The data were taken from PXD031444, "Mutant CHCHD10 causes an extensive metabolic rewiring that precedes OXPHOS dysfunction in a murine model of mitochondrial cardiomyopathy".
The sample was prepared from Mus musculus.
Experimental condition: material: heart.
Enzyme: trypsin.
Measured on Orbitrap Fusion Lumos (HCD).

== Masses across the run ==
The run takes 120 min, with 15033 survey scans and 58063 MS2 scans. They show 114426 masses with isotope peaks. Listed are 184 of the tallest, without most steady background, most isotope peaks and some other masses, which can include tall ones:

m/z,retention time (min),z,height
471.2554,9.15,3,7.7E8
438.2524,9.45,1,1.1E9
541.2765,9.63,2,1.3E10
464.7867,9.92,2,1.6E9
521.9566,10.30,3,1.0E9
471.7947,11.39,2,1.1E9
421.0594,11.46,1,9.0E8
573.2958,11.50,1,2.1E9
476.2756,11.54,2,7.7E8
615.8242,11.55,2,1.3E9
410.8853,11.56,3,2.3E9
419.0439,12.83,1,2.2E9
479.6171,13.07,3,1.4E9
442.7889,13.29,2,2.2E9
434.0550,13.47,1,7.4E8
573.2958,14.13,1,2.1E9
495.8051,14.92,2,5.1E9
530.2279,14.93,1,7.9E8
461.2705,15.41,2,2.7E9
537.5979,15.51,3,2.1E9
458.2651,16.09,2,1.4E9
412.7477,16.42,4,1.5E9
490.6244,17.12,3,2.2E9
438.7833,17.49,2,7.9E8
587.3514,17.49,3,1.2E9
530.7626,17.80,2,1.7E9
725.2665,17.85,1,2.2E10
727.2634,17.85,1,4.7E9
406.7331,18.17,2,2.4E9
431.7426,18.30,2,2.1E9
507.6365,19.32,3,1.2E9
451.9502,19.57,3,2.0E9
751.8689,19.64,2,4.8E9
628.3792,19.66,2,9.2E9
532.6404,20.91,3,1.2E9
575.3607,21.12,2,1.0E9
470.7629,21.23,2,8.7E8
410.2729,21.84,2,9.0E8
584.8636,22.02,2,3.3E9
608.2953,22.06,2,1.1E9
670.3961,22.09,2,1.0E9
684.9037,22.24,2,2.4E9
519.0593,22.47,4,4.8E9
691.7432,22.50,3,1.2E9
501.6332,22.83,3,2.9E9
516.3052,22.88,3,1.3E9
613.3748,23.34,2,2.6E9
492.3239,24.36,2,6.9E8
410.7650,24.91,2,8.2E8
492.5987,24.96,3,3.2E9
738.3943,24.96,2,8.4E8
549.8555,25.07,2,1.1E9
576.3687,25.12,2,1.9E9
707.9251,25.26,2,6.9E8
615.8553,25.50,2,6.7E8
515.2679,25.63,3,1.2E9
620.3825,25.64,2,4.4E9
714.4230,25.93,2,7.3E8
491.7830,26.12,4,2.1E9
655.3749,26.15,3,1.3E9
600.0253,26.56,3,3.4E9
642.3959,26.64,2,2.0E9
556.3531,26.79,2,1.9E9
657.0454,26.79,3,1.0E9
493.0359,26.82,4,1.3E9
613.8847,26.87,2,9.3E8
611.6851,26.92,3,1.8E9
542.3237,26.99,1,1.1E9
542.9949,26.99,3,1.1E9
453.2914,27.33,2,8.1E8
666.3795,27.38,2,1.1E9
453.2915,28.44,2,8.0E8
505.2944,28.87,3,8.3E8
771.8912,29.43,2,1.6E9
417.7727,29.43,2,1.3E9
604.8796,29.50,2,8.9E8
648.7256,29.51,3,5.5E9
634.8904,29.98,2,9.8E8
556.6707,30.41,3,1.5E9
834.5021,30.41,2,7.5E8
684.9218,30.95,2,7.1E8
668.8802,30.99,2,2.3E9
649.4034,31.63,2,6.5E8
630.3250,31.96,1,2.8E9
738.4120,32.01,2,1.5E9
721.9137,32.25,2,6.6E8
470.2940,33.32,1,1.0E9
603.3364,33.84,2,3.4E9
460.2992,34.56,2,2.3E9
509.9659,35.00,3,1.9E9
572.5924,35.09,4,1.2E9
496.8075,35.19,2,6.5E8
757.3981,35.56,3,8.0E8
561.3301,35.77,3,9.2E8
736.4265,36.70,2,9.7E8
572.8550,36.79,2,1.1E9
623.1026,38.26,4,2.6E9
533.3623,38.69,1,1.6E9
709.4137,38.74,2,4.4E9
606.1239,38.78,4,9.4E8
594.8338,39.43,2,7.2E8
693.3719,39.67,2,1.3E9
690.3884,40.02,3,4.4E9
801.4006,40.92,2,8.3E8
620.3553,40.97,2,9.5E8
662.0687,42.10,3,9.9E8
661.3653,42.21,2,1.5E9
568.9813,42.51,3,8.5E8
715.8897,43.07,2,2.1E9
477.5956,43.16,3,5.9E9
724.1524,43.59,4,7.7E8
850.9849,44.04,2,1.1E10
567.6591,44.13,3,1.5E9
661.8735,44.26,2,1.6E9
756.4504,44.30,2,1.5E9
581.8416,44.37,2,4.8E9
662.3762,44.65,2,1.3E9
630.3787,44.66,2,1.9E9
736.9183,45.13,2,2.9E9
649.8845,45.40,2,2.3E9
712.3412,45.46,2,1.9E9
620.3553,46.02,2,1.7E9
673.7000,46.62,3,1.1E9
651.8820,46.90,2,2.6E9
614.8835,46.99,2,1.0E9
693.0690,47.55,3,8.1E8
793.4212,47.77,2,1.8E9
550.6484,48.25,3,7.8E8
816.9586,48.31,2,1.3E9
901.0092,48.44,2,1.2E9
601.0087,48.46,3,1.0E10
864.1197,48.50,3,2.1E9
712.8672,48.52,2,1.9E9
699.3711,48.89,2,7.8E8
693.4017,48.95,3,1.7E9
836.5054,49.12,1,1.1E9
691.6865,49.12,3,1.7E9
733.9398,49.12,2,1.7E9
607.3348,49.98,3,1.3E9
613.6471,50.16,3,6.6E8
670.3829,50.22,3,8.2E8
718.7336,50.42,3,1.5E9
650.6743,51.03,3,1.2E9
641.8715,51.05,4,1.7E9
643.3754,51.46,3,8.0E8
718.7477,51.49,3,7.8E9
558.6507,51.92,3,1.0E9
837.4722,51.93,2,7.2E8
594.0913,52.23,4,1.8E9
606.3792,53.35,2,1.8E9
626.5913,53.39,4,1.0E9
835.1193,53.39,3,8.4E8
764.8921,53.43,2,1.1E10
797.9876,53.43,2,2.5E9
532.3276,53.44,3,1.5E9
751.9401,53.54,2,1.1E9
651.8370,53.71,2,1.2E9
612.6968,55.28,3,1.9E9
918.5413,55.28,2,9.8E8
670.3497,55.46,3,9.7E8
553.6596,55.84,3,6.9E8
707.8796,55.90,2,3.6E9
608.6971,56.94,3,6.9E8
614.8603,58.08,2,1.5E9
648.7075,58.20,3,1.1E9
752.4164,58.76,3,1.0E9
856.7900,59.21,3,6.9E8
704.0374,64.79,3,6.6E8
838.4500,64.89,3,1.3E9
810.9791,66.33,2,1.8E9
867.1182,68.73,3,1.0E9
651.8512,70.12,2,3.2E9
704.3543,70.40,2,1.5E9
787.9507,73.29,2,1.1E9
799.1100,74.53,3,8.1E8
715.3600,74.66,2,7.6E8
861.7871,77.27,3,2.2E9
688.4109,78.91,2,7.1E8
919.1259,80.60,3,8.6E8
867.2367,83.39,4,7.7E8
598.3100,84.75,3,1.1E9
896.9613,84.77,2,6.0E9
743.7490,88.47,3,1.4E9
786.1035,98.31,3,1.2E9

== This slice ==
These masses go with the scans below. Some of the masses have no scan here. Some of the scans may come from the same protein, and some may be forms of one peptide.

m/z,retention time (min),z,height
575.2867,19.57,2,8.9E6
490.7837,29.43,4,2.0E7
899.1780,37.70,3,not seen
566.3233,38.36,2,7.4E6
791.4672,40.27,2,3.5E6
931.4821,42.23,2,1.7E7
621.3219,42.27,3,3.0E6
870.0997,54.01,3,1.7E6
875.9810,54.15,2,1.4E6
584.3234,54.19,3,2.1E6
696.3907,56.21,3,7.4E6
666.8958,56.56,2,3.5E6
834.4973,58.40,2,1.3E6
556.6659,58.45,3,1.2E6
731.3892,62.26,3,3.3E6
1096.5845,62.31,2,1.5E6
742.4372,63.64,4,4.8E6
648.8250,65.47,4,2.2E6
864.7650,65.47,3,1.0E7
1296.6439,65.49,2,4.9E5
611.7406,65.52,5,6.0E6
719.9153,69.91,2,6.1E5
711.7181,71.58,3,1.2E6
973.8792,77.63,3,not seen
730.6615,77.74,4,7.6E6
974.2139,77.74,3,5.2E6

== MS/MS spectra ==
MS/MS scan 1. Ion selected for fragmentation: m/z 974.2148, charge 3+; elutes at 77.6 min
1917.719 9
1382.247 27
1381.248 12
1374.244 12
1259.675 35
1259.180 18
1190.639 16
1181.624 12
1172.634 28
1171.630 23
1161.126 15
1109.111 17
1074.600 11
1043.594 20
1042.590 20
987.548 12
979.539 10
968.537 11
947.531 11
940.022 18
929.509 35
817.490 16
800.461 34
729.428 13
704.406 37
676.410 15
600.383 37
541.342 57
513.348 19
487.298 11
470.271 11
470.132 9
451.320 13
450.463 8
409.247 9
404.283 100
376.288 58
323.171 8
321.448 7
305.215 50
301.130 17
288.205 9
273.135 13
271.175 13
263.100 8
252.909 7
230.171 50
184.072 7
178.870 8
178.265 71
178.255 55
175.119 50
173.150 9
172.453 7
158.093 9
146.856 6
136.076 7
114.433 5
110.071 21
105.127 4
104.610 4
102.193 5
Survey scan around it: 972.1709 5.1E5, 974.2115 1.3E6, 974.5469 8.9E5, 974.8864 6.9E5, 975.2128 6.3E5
Peptide: [TMTpro]-VHYLEQQN[Deamidated]K[TMTpro]EIEAEIQALR (speculative, 30%); alternatively [TMTpro]-VHYLEQQ[Deamidated]NK[TMTpro]EIEAEIQALR (speculative, 25%); alternatively [TMTpro]-VHYLEQQNK[TMTpro]EIEAEIQALR isolated at M+1 (speculative, 25%); alternatively [TMTpro]-VHYLEQ[Deamidated]QNK[TMTpro]EIEAEIQALR (speculative, 5%); alternatively other (speculative, 15%)
Identified fragments under the best match:
m/z 110.071: immonium H
m/z 136.076: immonium Y
m/z 158.093: y1-17
m/z 175.119: y1
m/z 271.175: b2^2+
m/z 273.135: int. HY-28
m/z 288.205: y2
m/z 301.130: int. HY
m/z 305.215: cleaved tag
m/z 376.288: a1
m/z 404.283: b1
m/z 409.247: b4^2+
m/z 470.271: y4-17
m/z 487.298: y4
m/z 513.348: a2
m/z 541.342: b2
m/z 600.383: y5
m/z 676.410: a3
m/z 704.406: b3
m/z 729.428: y6
m/z 800.461: y7
m/z 817.490: b4
m/z 929.509: y8
m/z 940.022: b10^2+
m/z 968.537: prec-17^3+
m/z 979.539: y14-17^2+
m/z 987.548: b11-18^2+
m/z 1042.590: y9
m/z 1043.594: y9 isotope
m/z 1074.600: b6
m/z 1109.111: y16^2+
m/z 1161.126: b14^2+
m/z 1171.630: y10
m/z 1172.634: y10 isotope
m/z 1181.624: y17-18^2+
m/z 1190.639: y17^2+
m/z 1259.180: y18^2+
m/z 1259.675: y18^2+ isotope

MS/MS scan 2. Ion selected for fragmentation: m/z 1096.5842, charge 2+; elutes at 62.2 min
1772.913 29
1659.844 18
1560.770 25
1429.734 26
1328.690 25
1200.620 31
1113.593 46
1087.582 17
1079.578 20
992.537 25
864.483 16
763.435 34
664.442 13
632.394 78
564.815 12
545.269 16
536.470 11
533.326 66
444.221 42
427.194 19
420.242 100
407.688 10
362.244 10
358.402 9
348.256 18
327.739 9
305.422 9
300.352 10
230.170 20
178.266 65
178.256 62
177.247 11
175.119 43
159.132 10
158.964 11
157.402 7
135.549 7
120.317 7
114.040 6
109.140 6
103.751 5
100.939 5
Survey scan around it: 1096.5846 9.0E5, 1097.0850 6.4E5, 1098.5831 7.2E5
Peptide: [TMTpro]-DIVMTQSPATLSVTPGDR (firm, 99%)
Identified fragments:
m/z 175.119: y1
m/z 420.242: b1
m/z 427.194: y4-17
m/z 444.221: y4
m/z 533.326: b2
m/z 545.269: y5
m/z 632.394: b3
m/z 763.435: b4
m/z 864.483: b5
m/z 992.537: b6
m/z 1079.578: b7
m/z 1087.582: prec-18^2+
m/z 1113.593: y11
m/z 1200.620: y12
m/z 1328.690: y13
m/z 1429.734: y14
m/z 1560.770: y15
m/z 1659.844: y16
m/z 1772.913: y17

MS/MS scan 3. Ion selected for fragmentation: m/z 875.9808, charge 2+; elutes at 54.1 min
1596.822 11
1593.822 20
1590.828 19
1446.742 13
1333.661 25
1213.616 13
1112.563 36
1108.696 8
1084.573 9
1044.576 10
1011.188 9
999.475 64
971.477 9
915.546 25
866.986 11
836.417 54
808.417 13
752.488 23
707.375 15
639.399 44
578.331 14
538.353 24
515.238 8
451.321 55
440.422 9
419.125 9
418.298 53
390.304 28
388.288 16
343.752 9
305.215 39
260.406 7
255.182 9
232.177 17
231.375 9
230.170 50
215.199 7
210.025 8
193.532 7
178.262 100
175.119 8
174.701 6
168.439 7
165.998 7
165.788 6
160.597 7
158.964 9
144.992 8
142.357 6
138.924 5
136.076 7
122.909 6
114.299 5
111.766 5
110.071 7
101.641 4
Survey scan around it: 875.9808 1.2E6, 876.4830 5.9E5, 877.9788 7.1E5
Peptide: [TMTpro]-IC[Carbamidomethyl]EEYITSK[TMTpro] (firm, 99%)
Identified fragments:
m/z 136.076: immonium Y
m/z 305.215: cleaved tag
m/z 390.304: a1
m/z 418.298: b1
m/z 419.125: int. C[Carbamidomethyl]EE
m/z 451.321: y1
m/z 538.353: y2
m/z 578.331: b2
m/z 639.399: y3
m/z 707.375: b3
m/z 752.488: y4
m/z 808.417: a4
m/z 836.417: b4
m/z 866.986: prec-18^2+
m/z 915.546: y5
m/z 999.475: b5
m/z 1044.576: y6
m/z 1084.573: a6
m/z 1112.563: b6
m/z 1213.616: b7
m/z 1333.661: y8

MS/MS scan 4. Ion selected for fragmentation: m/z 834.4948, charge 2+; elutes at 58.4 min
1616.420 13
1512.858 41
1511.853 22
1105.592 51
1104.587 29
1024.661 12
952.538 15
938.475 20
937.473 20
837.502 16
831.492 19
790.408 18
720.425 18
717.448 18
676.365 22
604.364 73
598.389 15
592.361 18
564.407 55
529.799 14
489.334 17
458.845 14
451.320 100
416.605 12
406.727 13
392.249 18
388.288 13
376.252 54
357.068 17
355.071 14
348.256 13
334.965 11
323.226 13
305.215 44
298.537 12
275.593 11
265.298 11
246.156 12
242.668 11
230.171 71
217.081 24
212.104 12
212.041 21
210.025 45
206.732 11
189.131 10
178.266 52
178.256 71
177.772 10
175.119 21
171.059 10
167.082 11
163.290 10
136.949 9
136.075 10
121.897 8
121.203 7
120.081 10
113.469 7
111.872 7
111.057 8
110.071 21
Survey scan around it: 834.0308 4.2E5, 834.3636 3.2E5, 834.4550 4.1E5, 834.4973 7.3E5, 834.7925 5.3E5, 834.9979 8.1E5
Peptide: [TMTpro]-AIDINSADIK[TMTpro] (firm, 99%)
Identified fragments:
m/z 305.215: cleaved tag
m/z 348.256: a1
m/z 376.252: b1
m/z 451.320: y1
m/z 489.334: b2
m/z 564.407: y2
m/z 604.364: b3
m/z 717.448: b4
m/z 831.492: b5
m/z 837.502: y5
m/z 1104.587: b8

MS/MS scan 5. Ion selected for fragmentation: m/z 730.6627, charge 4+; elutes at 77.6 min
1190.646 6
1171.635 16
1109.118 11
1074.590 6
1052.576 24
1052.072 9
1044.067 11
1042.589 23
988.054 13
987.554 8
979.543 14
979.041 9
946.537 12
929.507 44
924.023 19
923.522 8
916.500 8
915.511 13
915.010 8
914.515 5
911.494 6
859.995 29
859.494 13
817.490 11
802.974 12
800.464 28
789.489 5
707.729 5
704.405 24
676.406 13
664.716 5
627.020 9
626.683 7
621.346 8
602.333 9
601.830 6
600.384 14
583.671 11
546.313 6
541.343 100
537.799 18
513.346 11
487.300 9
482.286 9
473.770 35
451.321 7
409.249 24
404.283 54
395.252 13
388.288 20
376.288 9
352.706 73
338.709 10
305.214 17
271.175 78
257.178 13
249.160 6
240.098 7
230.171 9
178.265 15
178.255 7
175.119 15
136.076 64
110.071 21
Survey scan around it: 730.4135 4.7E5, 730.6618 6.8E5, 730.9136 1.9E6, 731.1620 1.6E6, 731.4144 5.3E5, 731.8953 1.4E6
Peptide: [TMTpro]-VHYLEQQNK[TMTpro]EIEAEIQALR (firm, 99%)
Identified fragments:
m/z 110.071: immonium H
m/z 136.076: immonium Y
m/z 175.119: y1
m/z 271.175: b2^2+
m/z 305.214: cleaved tag
m/z 352.706: b3^2+
m/z 376.288: a1
m/z 404.283: b1
m/z 409.249: b4^2+
m/z 473.770: b5^2+
m/z 487.300: y4
m/z 513.346: a2
m/z 537.799: b6^2+
m/z 541.343: b2
m/z 583.671: b9^3+
m/z 600.384: y5
m/z 601.830: b7^2+
m/z 602.333: b7^2+ isotope
m/z 626.683: b10^3+
m/z 627.020: b10^3+ isotope
m/z 676.406: a3
m/z 704.405: b3
m/z 800.464: y7
m/z 817.490: b4
m/z 859.494: y12^2+
m/z 911.494: y8-18
m/z 914.515: y13-18^2+
m/z 915.010: y13-17^2+
m/z 915.511: y13-17^2+ isotope
m/z 923.522: y13^2+
m/z 929.507: y8
m/z 946.537: b5
m/z 979.041: y14-17^2+
m/z 979.543: y14-17^2+ isotope
m/z 987.554: y14^2+
m/z 988.054: y14^2+ isotope
m/z 1042.589: y9
m/z 1052.072: y15^2+
m/z 1074.590: b6
m/z 1171.635: y10

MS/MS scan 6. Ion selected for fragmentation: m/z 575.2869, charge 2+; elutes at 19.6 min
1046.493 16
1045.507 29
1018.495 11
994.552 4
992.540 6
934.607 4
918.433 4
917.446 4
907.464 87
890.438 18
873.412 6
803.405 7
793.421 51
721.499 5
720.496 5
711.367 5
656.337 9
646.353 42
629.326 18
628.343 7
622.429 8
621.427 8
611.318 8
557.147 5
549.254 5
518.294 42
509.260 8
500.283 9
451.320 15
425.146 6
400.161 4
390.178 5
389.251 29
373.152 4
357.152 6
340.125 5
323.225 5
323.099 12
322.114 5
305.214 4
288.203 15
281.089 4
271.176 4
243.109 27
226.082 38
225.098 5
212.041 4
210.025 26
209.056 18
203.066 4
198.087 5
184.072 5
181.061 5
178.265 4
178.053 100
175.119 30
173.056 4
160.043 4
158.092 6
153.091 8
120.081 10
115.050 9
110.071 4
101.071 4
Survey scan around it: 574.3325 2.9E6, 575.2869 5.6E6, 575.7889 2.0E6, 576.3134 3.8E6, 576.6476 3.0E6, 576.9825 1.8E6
Peptide: NQNFQETLR (firm, 99%)
Identified fragments:
m/z 101.071: immonium Q
m/z 120.081: immonium F
m/z 158.092: y1-17
m/z 175.119: y1
m/z 225.098: b2-18
m/z 226.082: b2-17
m/z 243.109: b2
m/z 271.176: y2-17
m/z 288.203: y2
m/z 340.125: b3-17
m/z 357.152: b3
m/z 389.251: y3
m/z 390.178: int. QNF
m/z 500.283: y4-18
m/z 509.260: y8-18^2+
m/z 518.294: y4
m/z 628.343: y5-18
m/z 629.326: y5-17
m/z 646.353: y5
m/z 793.421: y6
m/z 890.438: y7-17
m/z 907.464: y7
m/z 1018.495: y8-17

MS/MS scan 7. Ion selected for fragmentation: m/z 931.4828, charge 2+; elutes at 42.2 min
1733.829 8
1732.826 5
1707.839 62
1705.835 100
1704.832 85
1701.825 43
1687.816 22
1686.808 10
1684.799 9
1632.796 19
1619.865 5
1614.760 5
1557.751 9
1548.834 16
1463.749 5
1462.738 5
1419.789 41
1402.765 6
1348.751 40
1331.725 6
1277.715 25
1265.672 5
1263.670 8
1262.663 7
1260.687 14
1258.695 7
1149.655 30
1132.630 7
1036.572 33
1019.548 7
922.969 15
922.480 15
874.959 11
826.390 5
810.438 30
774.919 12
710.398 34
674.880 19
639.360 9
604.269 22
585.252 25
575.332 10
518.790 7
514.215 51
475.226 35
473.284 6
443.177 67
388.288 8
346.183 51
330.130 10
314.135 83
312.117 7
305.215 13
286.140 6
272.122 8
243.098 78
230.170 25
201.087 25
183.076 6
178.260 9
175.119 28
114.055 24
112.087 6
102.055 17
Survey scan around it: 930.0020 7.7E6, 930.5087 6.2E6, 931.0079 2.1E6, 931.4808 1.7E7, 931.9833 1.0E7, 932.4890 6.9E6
Peptide: [Acetyl]-AEAEAAQLK[TMTpro]EEGNR (firm, 99%)
Identified fragments:
m/z 102.055: immonium E
m/z 112.087: immonium R-17
m/z 114.055: b1
m/z 175.119: y1
m/z 183.076: int. EA-18
m/z 201.087: int. EA
m/z 243.098: b2
m/z 272.122: int. AEA
m/z 286.140: a3
m/z 305.215: cleaved tag
m/z 312.117: int. EAE-18
m/z 314.135: b3
m/z 330.130: int. EAE
m/z 346.183: y3
m/z 443.177: b4
m/z 475.226: y4
m/z 514.215: b5
m/z 575.332: y7^2+
m/z 585.252: b6
m/z 604.269: y5
m/z 639.360: y8^2+
m/z 674.880: y9^2+
m/z 710.398: y10^2+
m/z 774.919: y11^2+
m/z 810.438: y12^2+
m/z 826.390: b8
m/z 874.959: y13^2+
m/z 922.480: prec-18^2+
m/z 922.969: prec-17^2+
m/z 1019.548: y6-17
m/z 1036.572: y6
m/z 1132.630: y7-17
m/z 1149.655: y7
m/z 1258.695: b9
m/z 1260.687: y8-17
m/z 1277.715: y8
m/z 1331.725: y9-17
m/z 1348.751: y9
m/z 1402.765: y10-17
m/z 1419.789: y10
m/z 1548.834: y11
m/z 1619.865: y12

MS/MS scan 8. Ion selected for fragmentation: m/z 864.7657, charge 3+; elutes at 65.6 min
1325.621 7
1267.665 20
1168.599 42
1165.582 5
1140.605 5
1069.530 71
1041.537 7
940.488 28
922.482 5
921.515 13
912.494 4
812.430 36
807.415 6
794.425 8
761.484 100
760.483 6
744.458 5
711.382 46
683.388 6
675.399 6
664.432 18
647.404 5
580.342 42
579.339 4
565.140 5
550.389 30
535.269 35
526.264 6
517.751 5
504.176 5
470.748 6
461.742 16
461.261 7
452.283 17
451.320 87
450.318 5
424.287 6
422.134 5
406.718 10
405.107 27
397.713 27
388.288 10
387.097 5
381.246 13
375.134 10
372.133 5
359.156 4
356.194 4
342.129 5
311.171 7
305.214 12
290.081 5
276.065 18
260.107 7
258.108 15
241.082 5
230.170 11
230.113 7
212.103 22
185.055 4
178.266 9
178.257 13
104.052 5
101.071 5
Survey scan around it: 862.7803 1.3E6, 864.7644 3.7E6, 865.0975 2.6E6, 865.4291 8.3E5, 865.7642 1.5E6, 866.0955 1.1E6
Peptide: [TMTpro]-FQMTQEVVC[Carbamidomethyl]DEC[Carbamidomethyl]PNVK[TMTpro] (firm, 99%)
Identified fragments:
m/z 101.071: immonium Q
m/z 104.052: immonium M
m/z 212.103: int. PN
m/z 230.113: int. TQ
m/z 258.108: int. QE
m/z 260.107: int. QM
m/z 276.065: int. C[Carbamidomethyl]D
m/z 290.081: int. EC[Carbamidomethyl]
m/z 305.214: cleaved tag
m/z 311.171: int. PNV
m/z 359.156: int. TQE
m/z 372.133: int. C[Carbamidomethyl]PN
m/z 375.134: int. VC[Carbamidomethyl]D
m/z 381.246: y4^2+
m/z 387.097: int. C[Carbamidomethyl]DE-18
m/z 405.107: int. C[Carbamidomethyl]DE
m/z 424.287: a1
m/z 451.320: y1
m/z 452.283: b1
m/z 461.261: y5^2+
m/z 504.176: int. VC[Carbamidomethyl]DE
m/z 550.389: y2
m/z 565.140: int. C[Carbamidomethyl]DEC[Carbamidomethyl]
m/z 580.342: b2
m/z 647.404: y3-17
m/z 664.432: y3
m/z 683.388: a3
m/z 711.382: b3
m/z 744.458: y4-17
m/z 761.484: y4
m/z 794.425: b4-18
m/z 812.430: b4
m/z 912.494: a5
m/z 921.515: y5
m/z 922.482: b5-18
m/z 940.488: b5
m/z 1041.537: a6
m/z 1069.530: b6
m/z 1140.605: a7
m/z 1165.582: y7
m/z 1168.599: b7
m/z 1267.665: b8
m/z 1325.621: y8

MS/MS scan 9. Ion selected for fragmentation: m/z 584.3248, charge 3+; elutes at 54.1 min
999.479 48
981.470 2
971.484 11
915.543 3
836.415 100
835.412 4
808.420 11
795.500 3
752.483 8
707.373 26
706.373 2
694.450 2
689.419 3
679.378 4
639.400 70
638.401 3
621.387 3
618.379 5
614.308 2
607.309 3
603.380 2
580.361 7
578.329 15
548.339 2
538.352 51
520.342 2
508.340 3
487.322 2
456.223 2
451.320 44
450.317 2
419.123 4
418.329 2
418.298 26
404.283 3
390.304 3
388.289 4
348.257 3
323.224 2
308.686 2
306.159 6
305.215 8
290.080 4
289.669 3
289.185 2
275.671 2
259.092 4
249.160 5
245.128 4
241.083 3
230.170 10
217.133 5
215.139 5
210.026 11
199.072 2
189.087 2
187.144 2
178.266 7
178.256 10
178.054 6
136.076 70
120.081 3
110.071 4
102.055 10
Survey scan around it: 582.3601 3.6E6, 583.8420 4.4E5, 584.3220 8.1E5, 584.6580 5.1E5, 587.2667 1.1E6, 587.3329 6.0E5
The same neutral mass as scan 3, at another charge and at about the same time. Shared peaks include that scan's b3, b4, b5, y1, y2, y3, y4 and y5.
Peptide: [TMTpro]-IC[Carbamidomethyl]EEYITSK[TMTpro] (firm, 99%)
Identified fragments:
m/z 102.055: immonium E
m/z 136.076: immonium Y
m/z 187.144: int. IT-28
m/z 189.087: int. TS
m/z 215.139: int. IT
m/z 241.083: int. EE-18
m/z 259.092: int. EE
m/z 290.080: int. C[Carbamidomethyl]E
m/z 305.215: cleaved tag
m/z 390.304: a1
m/z 418.298: b1
m/z 419.123: int. C[Carbamidomethyl]EE
m/z 451.320: y1
m/z 520.342: y2-18
m/z 538.352: y2
m/z 578.329: b2
m/z 621.387: y3-18
m/z 639.400: y3
m/z 679.378: a3
m/z 707.373: b3
m/z 752.483: y4
m/z 808.420: a4
m/z 836.415: b4
m/z 915.543: y5
m/z 971.484: a5
m/z 981.470: b5-18
m/z 999.479: b5

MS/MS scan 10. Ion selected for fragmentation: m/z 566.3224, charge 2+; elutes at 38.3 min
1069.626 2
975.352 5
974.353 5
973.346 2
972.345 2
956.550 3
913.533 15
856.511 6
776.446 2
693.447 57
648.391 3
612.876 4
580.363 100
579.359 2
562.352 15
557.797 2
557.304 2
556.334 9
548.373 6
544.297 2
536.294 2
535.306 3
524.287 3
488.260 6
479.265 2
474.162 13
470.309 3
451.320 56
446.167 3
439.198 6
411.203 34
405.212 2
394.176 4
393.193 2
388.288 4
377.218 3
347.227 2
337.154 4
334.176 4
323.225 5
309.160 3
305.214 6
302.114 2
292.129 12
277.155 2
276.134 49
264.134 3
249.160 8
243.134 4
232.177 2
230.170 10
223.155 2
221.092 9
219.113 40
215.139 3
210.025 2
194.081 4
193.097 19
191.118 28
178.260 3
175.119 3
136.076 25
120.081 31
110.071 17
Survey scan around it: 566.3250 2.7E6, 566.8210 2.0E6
Peptide: FAGYIEK[TMTpro] (firm, 98%)
Identified fragments:
m/z 120.081: immonium F
m/z 136.076: immonium Y
m/z 191.118: a2
m/z 193.097: int. GY-28
m/z 215.139: int. IE-28
m/z 219.113: b2
m/z 221.092: int. GY
m/z 243.134: int. IE
m/z 249.160: int. YI-28
m/z 276.134: b3
m/z 277.155: int. YI
m/z 292.129: int. AGY
m/z 305.214: cleaved tag
m/z 334.176: int. GYI
m/z 405.212: int. AGYI
m/z 411.203: a4
m/z 439.198: b4
m/z 451.320: y1
m/z 562.352: y2-18
m/z 580.363: y2
m/z 693.447: y3
m/z 856.511: y4
m/z 913.533: y5

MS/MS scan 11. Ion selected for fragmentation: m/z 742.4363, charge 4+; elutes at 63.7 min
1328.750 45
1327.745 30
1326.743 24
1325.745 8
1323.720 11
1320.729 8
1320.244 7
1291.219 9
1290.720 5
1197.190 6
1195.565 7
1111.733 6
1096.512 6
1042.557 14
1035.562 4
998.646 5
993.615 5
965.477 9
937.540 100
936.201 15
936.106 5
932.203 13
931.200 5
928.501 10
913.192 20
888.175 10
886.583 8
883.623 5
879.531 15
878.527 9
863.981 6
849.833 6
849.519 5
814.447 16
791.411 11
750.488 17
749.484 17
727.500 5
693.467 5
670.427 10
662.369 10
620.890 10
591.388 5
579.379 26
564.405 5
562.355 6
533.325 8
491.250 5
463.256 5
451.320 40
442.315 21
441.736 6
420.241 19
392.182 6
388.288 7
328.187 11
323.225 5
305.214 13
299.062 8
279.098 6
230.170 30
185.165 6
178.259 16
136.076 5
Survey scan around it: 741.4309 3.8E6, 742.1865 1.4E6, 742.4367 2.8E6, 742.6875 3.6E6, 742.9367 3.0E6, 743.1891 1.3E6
Peptide: [TMTpro]-DIEESSMVK[TMTpro]VELDK[TMTpro]K[TMTpro] (firm, 99%)
Identified fragments:
m/z 305.214: cleaved tag
m/z 420.241: b1
m/z 442.315: y2^2+
m/z 451.320: y1
m/z 533.325: b2
m/z 591.388: y7^3+
m/z 620.890: y5^2+
m/z 662.369: b3
m/z 670.427: y6^2+
m/z 791.411: b4
m/z 814.447: b9^2+
m/z 849.833: y14^3+
m/z 863.981: b10^2+
m/z 883.623: y2
m/z 886.583: y7^2+
m/z 928.501: b11^2+
m/z 936.106: y8^2+
m/z 965.477: b6
m/z 998.646: y3
m/z 1042.557: b13^2+
m/z 1096.512: b7
m/z 1111.733: y4

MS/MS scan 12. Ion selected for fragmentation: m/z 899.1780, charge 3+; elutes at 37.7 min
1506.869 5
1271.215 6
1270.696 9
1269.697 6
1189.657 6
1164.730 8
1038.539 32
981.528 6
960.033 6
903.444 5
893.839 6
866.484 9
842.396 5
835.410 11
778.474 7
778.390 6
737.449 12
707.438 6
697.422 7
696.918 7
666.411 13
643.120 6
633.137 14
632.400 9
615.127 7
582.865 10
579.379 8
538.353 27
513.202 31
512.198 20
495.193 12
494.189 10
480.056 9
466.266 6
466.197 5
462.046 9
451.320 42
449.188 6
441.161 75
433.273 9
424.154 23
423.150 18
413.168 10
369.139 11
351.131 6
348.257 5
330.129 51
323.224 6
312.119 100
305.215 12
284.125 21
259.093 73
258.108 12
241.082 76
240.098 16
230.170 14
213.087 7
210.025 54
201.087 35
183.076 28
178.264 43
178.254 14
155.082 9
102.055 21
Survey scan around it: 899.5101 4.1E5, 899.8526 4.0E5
Peptide: [TMTpro]-QGK[TMTpro]LEVEGGPGEQAQQK[TMTpro] (good, 90%)
Identified fragments:
m/z 102.055: immonium E
m/z 305.215: cleaved tag
m/z 433.273: b1
m/z 451.320: y1
m/z 579.379: y2
m/z 582.865: b5^2+
m/z 632.400: b6^2+
m/z 696.918: b7^2+
m/z 697.422: b7^2+ isotope
m/z 707.438: y3
m/z 778.474: y4
m/z 1164.730: b5
m/z 1189.657: y8
m/z 1506.869: b9

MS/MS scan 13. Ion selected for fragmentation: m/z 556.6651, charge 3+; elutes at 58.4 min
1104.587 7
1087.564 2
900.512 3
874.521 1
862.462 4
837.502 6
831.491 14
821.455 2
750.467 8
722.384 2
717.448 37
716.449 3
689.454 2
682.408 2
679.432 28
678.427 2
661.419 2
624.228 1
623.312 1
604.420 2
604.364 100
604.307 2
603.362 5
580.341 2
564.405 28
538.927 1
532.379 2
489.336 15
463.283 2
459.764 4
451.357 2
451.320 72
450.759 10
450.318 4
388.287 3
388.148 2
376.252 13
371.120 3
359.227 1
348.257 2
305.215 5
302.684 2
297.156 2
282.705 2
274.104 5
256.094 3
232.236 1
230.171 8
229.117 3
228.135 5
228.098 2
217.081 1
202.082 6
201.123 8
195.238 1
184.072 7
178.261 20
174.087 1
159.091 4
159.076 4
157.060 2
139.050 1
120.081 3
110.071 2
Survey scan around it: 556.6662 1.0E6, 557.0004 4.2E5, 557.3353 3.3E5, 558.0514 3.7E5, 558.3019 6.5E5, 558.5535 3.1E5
Same neutral mass as scan 4, at another charge and at about the same time. Recurring here: scan 4's b2, b3, b4, b5, b8, y1, y2 and y5.
Peptide: [TMTpro]-AIDINSADIK[TMTpro] (firm, 99%)
Identified fragments:
m/z 159.076: int. SA
m/z 174.087: int. NS-28
m/z 184.072: int. NS-18
m/z 201.123: int. ID-28
m/z 202.082: int. NS
m/z 228.135: int. IN
m/z 229.117: int. ID
m/z 256.094: int. SAD-18
m/z 274.104: int. SAD
m/z 282.705: y2^2+
m/z 305.215: cleaved tag
m/z 348.257: a1
m/z 376.252: b1
m/z 388.148: int. NSAD
m/z 451.320: y1
m/z 489.336: b2
m/z 564.405: y2
m/z 604.364: b3
m/z 661.419: y3-18
m/z 679.432: y3
m/z 689.454: a4
m/z 717.448: b4
m/z 750.467: y4
m/z 831.491: b5
m/z 837.502: y5
m/z 900.512: b6-18
m/z 1087.564: b8-17
m/z 1104.587: b8

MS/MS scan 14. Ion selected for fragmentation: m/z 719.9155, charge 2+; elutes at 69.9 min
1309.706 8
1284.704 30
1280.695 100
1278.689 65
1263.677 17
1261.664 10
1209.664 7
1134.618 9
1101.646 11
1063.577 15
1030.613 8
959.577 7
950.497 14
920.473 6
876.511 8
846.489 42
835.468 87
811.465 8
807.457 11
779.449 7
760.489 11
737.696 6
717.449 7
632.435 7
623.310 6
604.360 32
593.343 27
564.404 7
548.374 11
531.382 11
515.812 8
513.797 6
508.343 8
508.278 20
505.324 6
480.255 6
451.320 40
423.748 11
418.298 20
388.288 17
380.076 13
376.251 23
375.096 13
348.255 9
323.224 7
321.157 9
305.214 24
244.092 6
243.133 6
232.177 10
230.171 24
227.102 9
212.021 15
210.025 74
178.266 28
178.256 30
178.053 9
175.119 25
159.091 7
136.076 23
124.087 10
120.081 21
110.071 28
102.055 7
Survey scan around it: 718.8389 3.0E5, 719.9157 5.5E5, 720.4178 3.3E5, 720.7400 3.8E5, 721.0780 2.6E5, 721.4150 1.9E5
Peptide: [TMTpro]-ALDIEIAAYR (firm, 99%)
Identified fragments:
m/z 102.055: immonium E
m/z 136.076: immonium Y
m/z 175.119: y1
m/z 305.214: cleaved tag
m/z 321.157: y2-17
m/z 348.255: a1
m/z 376.251: b1
m/z 480.255: y4
m/z 593.343: y5
m/z 604.360: b3
m/z 717.449: b4
m/z 835.468: y7
m/z 846.489: b5
m/z 950.497: y8
m/z 959.577: b6
m/z 1030.613: b7
m/z 1063.577: y9
m/z 1101.646: b8

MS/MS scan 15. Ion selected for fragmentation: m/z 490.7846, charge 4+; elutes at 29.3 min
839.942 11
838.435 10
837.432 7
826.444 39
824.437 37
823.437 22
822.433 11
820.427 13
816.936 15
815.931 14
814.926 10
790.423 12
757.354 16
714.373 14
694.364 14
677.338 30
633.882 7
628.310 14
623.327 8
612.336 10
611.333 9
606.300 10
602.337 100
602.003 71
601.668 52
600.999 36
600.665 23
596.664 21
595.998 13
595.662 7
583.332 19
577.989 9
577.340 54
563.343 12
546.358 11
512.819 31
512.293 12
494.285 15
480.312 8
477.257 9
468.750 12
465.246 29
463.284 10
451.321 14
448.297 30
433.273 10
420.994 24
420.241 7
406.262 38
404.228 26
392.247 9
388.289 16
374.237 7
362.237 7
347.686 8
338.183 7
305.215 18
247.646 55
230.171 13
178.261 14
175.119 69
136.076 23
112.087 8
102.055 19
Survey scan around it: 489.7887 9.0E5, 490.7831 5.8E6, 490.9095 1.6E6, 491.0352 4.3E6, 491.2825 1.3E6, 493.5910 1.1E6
Peptide: [TMTpro]-SAK[TMTpro]EEIAEYRR (firm, 99%)
Identified fragments:
m/z 102.055: immonium E
m/z 112.087: immonium R-17
m/z 136.076: immonium Y
m/z 175.119: y1
m/z 247.646: y3^2+
m/z 305.215: cleaved tag
m/z 347.686: y5^2+
m/z 392.247: b1
m/z 404.228: y6^2+
m/z 448.297: b3^2+
m/z 463.284: b2
m/z 468.750: y7^2+
m/z 477.257: y3-17
m/z 494.285: y3
m/z 512.819: b4^2+
m/z 577.340: b5^2+
m/z 606.300: y4-17
m/z 623.327: y4
m/z 633.882: b6^2+
m/z 677.338: y5-17
m/z 694.364: y5
m/z 790.423: y6-17
Looks chimeric with: [TMTpro]-C[Carbamidomethyl]YEMASHLR, charge 3, m/z 490.91; its peaks: y4 512.293, y5 583.332, b2 628.310, y6 714.373, b3 757.354

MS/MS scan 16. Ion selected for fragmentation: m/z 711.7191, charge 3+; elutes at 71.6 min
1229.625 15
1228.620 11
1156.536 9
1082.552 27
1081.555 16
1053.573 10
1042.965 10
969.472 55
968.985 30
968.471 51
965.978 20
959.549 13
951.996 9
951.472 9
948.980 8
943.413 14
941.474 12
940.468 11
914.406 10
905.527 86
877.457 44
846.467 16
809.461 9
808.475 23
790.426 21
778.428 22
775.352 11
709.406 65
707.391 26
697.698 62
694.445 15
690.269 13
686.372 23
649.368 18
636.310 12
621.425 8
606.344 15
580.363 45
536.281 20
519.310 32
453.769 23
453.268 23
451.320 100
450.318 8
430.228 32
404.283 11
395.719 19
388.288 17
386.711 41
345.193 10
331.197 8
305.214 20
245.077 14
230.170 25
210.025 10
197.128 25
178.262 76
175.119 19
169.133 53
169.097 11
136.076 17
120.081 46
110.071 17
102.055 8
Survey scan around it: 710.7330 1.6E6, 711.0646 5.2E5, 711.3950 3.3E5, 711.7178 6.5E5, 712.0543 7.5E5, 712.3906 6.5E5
Peptide: [TMTpro]-VDSTTC[Carbamidomethyl]LFPVEEK[TMTpro] (firm, 99%)
Identified fragments:
m/z 102.055: immonium E
m/z 120.081: immonium F
m/z 305.214: cleaved tag
m/z 404.283: b1
m/z 451.320: y1
m/z 453.268: y5^2+
m/z 453.769: y5^2+ isotope
m/z 519.310: b2
m/z 580.363: y2
m/z 606.344: b3
m/z 707.391: b4
m/z 709.406: y3
m/z 790.426: b5-18
m/z 808.475: y4
m/z 905.527: y5
m/z 940.468: a6
m/z 941.474: a6 isotope
m/z 968.471: b6
m/z 969.472: b6 isotope
m/z 1081.555: b7
m/z 1228.620: b8
m/z 1229.625: b8 isotope

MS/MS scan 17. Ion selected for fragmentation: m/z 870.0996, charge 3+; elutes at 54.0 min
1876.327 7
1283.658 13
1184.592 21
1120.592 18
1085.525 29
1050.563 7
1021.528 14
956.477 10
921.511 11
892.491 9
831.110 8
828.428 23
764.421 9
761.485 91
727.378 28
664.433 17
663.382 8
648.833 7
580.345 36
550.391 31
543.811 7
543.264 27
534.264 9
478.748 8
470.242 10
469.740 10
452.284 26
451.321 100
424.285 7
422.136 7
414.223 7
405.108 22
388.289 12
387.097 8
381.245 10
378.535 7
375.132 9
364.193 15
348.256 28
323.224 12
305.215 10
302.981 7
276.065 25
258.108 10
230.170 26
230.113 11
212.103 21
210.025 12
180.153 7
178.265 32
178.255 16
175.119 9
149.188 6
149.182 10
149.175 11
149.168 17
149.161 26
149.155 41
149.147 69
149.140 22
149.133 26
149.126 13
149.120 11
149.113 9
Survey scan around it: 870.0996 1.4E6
Against scan 8, the neutral mass is about 16.00 Da heavier. Shared peaks include scan 8's b1, b2, y1, y2, y3, y4, y4^2+ and y5. Shifted by that mass: that scan's b3 to 727.378, b4 to 828.428, b5 to 956.477, b6 to 1085.525, b7 to 1184.592.
Peptide: [TMTpro]-FQM[Oxidation]TQEVVC[Carbamidomethyl]DEC[Carbamidomethyl]PNVK[TMTpro] (firm, 99%)
Identified fragments:
m/z 305.215: cleaved tag
m/z 375.132: int. VC[Carbamidomethyl]D
m/z 381.245: y4^2+
m/z 387.097: int. C[Carbamidomethyl]DE-18
m/z 405.108: int. C[Carbamidomethyl]DE
m/z 424.285: a1
m/z 451.321: y1
m/z 452.284: b1
m/z 550.391: y2
m/z 580.345: b2
m/z 663.382: b3-64
m/z 664.433: y3
m/z 727.378: b3
m/z 761.485: y4
m/z 828.428: b4
m/z 892.491: b5-64
m/z 921.511: y5
m/z 956.477: b5
m/z 1021.528: b6-64
m/z 1050.563: y6
m/z 1085.525: b6
m/z 1120.592: b7-64
m/z 1184.592: b7
m/z 1283.658: b8

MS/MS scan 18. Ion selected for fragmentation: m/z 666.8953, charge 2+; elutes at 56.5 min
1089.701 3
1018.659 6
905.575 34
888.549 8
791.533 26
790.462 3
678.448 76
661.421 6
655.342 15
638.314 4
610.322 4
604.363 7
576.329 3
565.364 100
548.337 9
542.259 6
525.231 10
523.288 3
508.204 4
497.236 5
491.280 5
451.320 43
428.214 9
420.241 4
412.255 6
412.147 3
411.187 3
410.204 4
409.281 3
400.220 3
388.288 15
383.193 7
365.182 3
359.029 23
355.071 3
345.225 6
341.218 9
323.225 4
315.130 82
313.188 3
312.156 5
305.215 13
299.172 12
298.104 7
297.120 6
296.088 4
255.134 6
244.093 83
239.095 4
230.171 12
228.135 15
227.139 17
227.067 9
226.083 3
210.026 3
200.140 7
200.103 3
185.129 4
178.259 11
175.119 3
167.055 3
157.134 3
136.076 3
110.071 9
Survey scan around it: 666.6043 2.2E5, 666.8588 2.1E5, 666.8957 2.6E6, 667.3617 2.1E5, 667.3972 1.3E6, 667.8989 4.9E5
Peptide: DQALNLLNK[TMTpro] (firm, 99%)
Identified fragments:
m/z 157.134: int. AL-28
m/z 185.129: int. AL
m/z 200.103: int. QA
m/z 200.140: int. LN-28
m/z 226.083: b2-18
m/z 227.067: b2-17
m/z 228.135: int. LN
m/z 244.093: b2
m/z 297.120: b3-18
m/z 298.104: b3-17
m/z 299.172: int. ALN
m/z 305.215: cleaved tag
m/z 313.188: int. QAL
m/z 315.130: b3
m/z 341.218: int. LNL
m/z 400.220: a4
m/z 410.204: b4-18
m/z 411.187: b4-17
m/z 412.255: int. ALNL
m/z 428.214: b4
m/z 451.320: y1
m/z 525.231: b5-17
m/z 542.259: b5
m/z 548.337: y2-17
m/z 565.364: y2
m/z 638.314: b6-17
m/z 655.342: b6
m/z 661.421: y3-17
m/z 678.448: y3
m/z 791.533: y4
m/z 888.549: y5-17
m/z 905.575: y5
m/z 1018.659: y6
m/z 1089.701: y7

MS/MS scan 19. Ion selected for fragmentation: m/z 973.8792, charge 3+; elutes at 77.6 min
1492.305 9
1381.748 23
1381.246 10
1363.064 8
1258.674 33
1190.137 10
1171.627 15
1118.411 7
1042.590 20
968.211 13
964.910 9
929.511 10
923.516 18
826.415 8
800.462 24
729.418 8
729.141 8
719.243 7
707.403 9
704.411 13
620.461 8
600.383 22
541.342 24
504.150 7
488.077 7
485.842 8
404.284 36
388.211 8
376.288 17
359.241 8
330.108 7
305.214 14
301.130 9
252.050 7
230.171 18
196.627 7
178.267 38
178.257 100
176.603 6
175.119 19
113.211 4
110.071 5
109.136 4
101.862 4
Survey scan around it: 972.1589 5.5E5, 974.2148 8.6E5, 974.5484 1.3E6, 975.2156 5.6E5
Same neutral mass as scan 5, in a different charge state and at about the same time. Shared peaks include scan 5's b3, y1, y5, y7, y8, y9, y10 and y13^2+.
Peptide: [TMTpro]-VHYLEQQNK[TMTpro]EIEAEIQALR (firm, 99%)
Identified fragments:
m/z 110.071: immonium H
m/z 175.119: y1
m/z 301.130: int. HY
m/z 305.214: cleaved tag
m/z 359.241: y3
m/z 376.288: a1
m/z 404.284: b1
m/z 541.342: b2
m/z 600.383: y5
m/z 704.411: b3
m/z 729.418: y6
m/z 800.462: y7
m/z 923.516: y13^2+
m/z 929.511: y8
m/z 968.211: prec-17^3+
m/z 1042.590: y9
m/z 1171.627: y10
m/z 1190.137: y17^2+
m/z 1258.674: y18^2+

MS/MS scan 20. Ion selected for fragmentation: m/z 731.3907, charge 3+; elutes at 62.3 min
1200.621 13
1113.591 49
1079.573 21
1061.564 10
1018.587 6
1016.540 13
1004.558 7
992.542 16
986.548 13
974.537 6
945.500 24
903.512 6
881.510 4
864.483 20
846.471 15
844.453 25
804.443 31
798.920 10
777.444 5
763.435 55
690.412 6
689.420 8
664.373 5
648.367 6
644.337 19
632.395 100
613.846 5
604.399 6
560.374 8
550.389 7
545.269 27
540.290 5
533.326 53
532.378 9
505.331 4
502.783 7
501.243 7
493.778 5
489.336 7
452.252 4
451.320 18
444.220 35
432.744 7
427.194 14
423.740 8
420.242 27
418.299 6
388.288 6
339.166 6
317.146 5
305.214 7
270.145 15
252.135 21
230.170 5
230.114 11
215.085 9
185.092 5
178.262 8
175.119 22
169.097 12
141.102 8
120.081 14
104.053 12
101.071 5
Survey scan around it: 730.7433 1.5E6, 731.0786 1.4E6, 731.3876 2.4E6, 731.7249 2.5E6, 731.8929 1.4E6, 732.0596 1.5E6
The same neutral mass as scan 2, in a different charge state and at about the same time. Shared peaks include that scan's b5, b6, b7, y1, y4, y5, y11 and y12.
Peptide: [TMTpro]-DIVMTQSPATLSVTPGDR (firm, 99%)
Identified fragments:
m/z 101.071: immonium Q
m/z 104.053: immonium M
m/z 141.102: int. PA-28
m/z 169.097: int. PA
m/z 175.119: y1
m/z 185.092: int. SP
m/z 230.114: int. TQ
m/z 252.135: int. PAT-18
m/z 270.145: int. PAT
m/z 305.214: cleaved tag
m/z 317.146: int. TQS
m/z 420.242: b1
m/z 427.194: y4-17
m/z 444.220: y4
m/z 505.331: a2
m/z 533.326: b2
m/z 545.269: y5
m/z 604.399: a3
m/z 632.395: b3
m/z 644.337: y6
m/z 763.435: b4
m/z 844.453: y8
m/z 846.471: b5-18
m/z 864.483: b5
m/z 945.500: y9
m/z 974.537: b6-18
m/z 992.542: b6
m/z 1016.540: y10
m/z 1061.564: b7-18
m/z 1079.573: b7
m/z 1113.591: y11
m/z 1200.621: y12

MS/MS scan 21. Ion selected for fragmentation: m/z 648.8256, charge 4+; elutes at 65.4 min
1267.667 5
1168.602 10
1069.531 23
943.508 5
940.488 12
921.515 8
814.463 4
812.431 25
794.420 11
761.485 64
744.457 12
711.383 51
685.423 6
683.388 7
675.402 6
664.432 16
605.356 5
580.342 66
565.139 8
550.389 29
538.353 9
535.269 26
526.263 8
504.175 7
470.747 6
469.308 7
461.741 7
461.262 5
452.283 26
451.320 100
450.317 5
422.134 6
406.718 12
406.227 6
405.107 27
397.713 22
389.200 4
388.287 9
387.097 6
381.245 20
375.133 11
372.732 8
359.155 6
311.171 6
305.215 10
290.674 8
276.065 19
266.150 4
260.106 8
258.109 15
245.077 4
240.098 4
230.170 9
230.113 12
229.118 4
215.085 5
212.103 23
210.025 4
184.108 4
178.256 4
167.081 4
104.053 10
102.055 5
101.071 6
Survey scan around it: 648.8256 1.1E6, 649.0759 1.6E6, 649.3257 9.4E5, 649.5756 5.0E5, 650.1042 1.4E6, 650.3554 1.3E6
The same neutral mass as scan 8, in a different charge state and at about the same time. The peaks in common include that scan's b8, y1, y2, y3, y4, y4^2+, y5 and y5^2+.
Peptide: [TMTpro]-FQMTQEVVC[Carbamidomethyl]DEC[Carbamidomethyl]PNVK[TMTpro] (firm, 99%)
Identified fragments:
m/z 101.071: immonium Q
m/z 102.055: immonium E
m/z 104.053: immonium M
m/z 184.108: int. PN-28
m/z 212.103: int. PN
m/z 229.118: int. EV
m/z 230.113: int. TQ
m/z 240.098: int. QE-18
m/z 245.077: int. DE
m/z 258.109: int. QE
m/z 260.106: int. QM
m/z 276.065: int. C[Carbamidomethyl]D
m/z 305.215: cleaved tag
m/z 311.171: int. PNV
m/z 359.155: int. TQE
m/z 372.732: y4-17^2+
m/z 375.133: int. VC[Carbamidomethyl]D
m/z 381.245: y4^2+
m/z 387.097: int. C[Carbamidomethyl]DE-18
m/z 405.107: int. C[Carbamidomethyl]DE
m/z 451.320: y1
m/z 452.283: b1
m/z 461.262: y5^2+
m/z 504.175: int. VC[Carbamidomethyl]DE
m/z 550.389: y2
m/z 565.139: int. C[Carbamidomethyl]DEC[Carbamidomethyl]
m/z 580.342: b2
m/z 664.432: y3
m/z 683.388: a3
m/z 711.383: b3
m/z 744.457: y4-17
m/z 761.485: y4
m/z 794.420: b4-18
m/z 812.431: b4
m/z 921.515: y5
m/z 940.488: b5
m/z 1069.531: b6
m/z 1168.602: b7
m/z 1267.667: b8

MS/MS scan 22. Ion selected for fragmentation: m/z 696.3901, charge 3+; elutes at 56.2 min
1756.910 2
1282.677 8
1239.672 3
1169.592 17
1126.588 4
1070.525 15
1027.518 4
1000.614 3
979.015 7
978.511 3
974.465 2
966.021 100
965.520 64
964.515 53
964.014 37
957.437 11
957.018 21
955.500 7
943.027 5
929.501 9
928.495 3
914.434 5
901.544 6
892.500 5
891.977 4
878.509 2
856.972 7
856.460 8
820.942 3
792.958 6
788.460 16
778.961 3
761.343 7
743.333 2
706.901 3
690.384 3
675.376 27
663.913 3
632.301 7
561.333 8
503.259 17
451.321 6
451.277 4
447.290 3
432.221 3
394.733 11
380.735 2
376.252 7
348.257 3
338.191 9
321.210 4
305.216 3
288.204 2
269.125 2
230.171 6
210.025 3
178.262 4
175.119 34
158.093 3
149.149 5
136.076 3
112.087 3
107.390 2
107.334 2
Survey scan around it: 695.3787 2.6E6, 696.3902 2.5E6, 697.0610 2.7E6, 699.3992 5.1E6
Peptide: [TMTpro]-AANNLIVLGREEAGAER (firm, 99%)
Identified fragments:
m/z 112.087: immonium R-17
m/z 158.093: y1-17
m/z 175.119: y1
m/z 305.216: cleaved tag
m/z 348.257: a1
m/z 376.252: b1
m/z 432.221: y4
m/z 447.290: b2
m/z 503.259: y5
m/z 561.333: b3
m/z 632.301: y6
m/z 663.913: b10^2+
m/z 675.376: b4
m/z 690.384: prec-18^3+
m/z 706.901: y13^2+
m/z 743.333: y7-18
m/z 761.343: y7
m/z 788.460: b5
m/z 792.958: b12^2+
m/z 820.942: y15^2+
m/z 856.460: y16^2+
m/z 892.500: b15^2+
m/z 901.544: b6
m/z 957.018: b16^2+
m/z 957.437: y9-17
m/z 974.465: y9
m/z 1000.614: b7
m/z 1070.525: y10-17
m/z 1169.592: y11-17
m/z 1282.677: y12-17

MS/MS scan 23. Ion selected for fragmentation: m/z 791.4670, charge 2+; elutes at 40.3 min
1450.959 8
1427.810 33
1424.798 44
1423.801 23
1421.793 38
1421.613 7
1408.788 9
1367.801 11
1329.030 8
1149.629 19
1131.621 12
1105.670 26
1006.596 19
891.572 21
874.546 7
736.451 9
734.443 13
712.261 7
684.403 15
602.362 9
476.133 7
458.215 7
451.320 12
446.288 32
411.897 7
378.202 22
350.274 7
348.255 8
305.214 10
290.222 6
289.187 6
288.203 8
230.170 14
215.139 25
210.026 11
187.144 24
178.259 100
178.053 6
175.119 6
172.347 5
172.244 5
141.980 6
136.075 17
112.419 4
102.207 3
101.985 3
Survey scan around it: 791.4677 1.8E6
Peptide: TIYVVDNGLRK[TMTpro] (firm, 99%)
Identified fragments:
m/z 136.075: immonium Y
m/z 187.144: a2
m/z 215.139: b2
m/z 305.214: cleaved tag
m/z 378.202: b3
m/z 446.288: y5^2+
m/z 451.320: y1
m/z 684.403: y9^2+
m/z 874.546: y5-17
m/z 891.572: y5
m/z 1006.596: y6
m/z 1105.670: y7
m/z 1131.621: b10
m/z 1367.801: y9

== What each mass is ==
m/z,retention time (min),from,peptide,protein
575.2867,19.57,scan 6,NQNFQETLR,Unc45b
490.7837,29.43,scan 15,[TMTpro]-SAK[TMTpro]EEIAEYRR,Nefm
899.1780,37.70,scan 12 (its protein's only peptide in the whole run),[TMTpro]-QGK[TMTpro]LEVEGGPGEQAQQK[TMTpro],Tceal5 (rests on one peptide)
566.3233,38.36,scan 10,FAGYIEK[TMTpro],Nefm
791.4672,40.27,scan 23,TIYVVDNGLRK[TMTpro],Unc45b
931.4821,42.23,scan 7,[Acetyl]-AEAEAAQLK[TMTpro]EEGNR,Unc45b
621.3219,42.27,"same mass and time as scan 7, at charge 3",[Acetyl]-AEAEAAQLK[TMTpro]EEGNR,Unc45b
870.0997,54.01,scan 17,[TMTpro]-FQM[Oxidation]TQEVVC[Carbamidomethyl]DEC[Carbamidomethyl]PNVK[TMTpro],Dnajb11
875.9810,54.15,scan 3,[TMTpro]-IC[Carbamidomethyl]EEYITSK[TMTpro],Unc45b
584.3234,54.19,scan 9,[TMTpro]-IC[Carbamidomethyl]EEYITSK[TMTpro],Unc45b
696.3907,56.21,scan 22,[TMTpro]-AANNLIVLGREEAGAER,Unc45b
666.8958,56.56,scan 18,DQALNLLNK[TMTpro],Unc45b
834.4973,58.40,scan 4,[TMTpro]-AIDINSADIK[TMTpro],Unc45b
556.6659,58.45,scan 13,[TMTpro]-AIDINSADIK[TMTpro],Unc45b
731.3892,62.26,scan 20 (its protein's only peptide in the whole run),[TMTpro]-DIVMTQSPATLSVTPGDR,B2 12-1 anti-human butyrylcholinesterase (BChE) light chain variable region (A0A0M4KPD8) (rests on one peptide)
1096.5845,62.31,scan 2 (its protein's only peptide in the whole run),[TMTpro]-DIVMTQSPATLSVTPGDR,B2 12-1 anti-human butyrylcholinesterase (BChE) light chain variable region (A0A0M4KPD8) (rests on one peptide)
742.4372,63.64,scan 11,[TMTpro]-DIEESSMVK[TMTpro]VELDK[TMTpro]K[TMTpro],Nefm
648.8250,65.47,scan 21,[TMTpro]-FQMTQEVVC[Carbamidomethyl]DEC[Carbamidomethyl]PNVK[TMTpro],Dnajb11
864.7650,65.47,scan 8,[TMTpro]-FQMTQEVVC[Carbamidomethyl]DEC[Carbamidomethyl]PNVK[TMTpro],Dnajb11
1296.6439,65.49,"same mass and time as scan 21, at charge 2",[TMTpro]-FQMTQEVVC[Carbamidomethyl]DEC[Carbamidomethyl]PNVK[TMTpro],Dnajb11
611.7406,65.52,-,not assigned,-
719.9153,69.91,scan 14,[TMTpro]-ALDIEIAAYR,Nefm (or a close relative)
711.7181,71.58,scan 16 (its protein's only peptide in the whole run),[TMTpro]-VDSTTC[Carbamidomethyl]LFPVEEK[TMTpro],Gfpt1 (rests on one peptide)
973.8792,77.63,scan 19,[TMTpro]-VHYLEQQNK[TMTpro]EIEAEIQALR,Nefm
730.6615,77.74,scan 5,[TMTpro]-VHYLEQQNK[TMTpro]EIEAEIQALR,Nefm
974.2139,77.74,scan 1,[TMTpro]-VHYLEQQN[Deamidated]K[TMTpro]EIEAEIQALR (modification uncertain),Nefm

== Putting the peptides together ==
- Scans 1, 5, 10, 11, 14, 15 and 19: 5 peptides of Neurofilament medium polypeptide (Nefm, P08553). These scans cover residues 110-135, 207-221, 310-320 and 391-400 of its 848 residues. 1 of the peptides could also come from a close relative.
- Scans 3, 4, 6, 7, 9, 13, 18, 22 and 23: 7 peptides of Protein unc-45 homolog B (Unc45b, Q8CGY6). These scans cover residues 2-15, 69-78, 110-118, 158-174, 297-305, 320-330 and 378-386 of its 931 residues.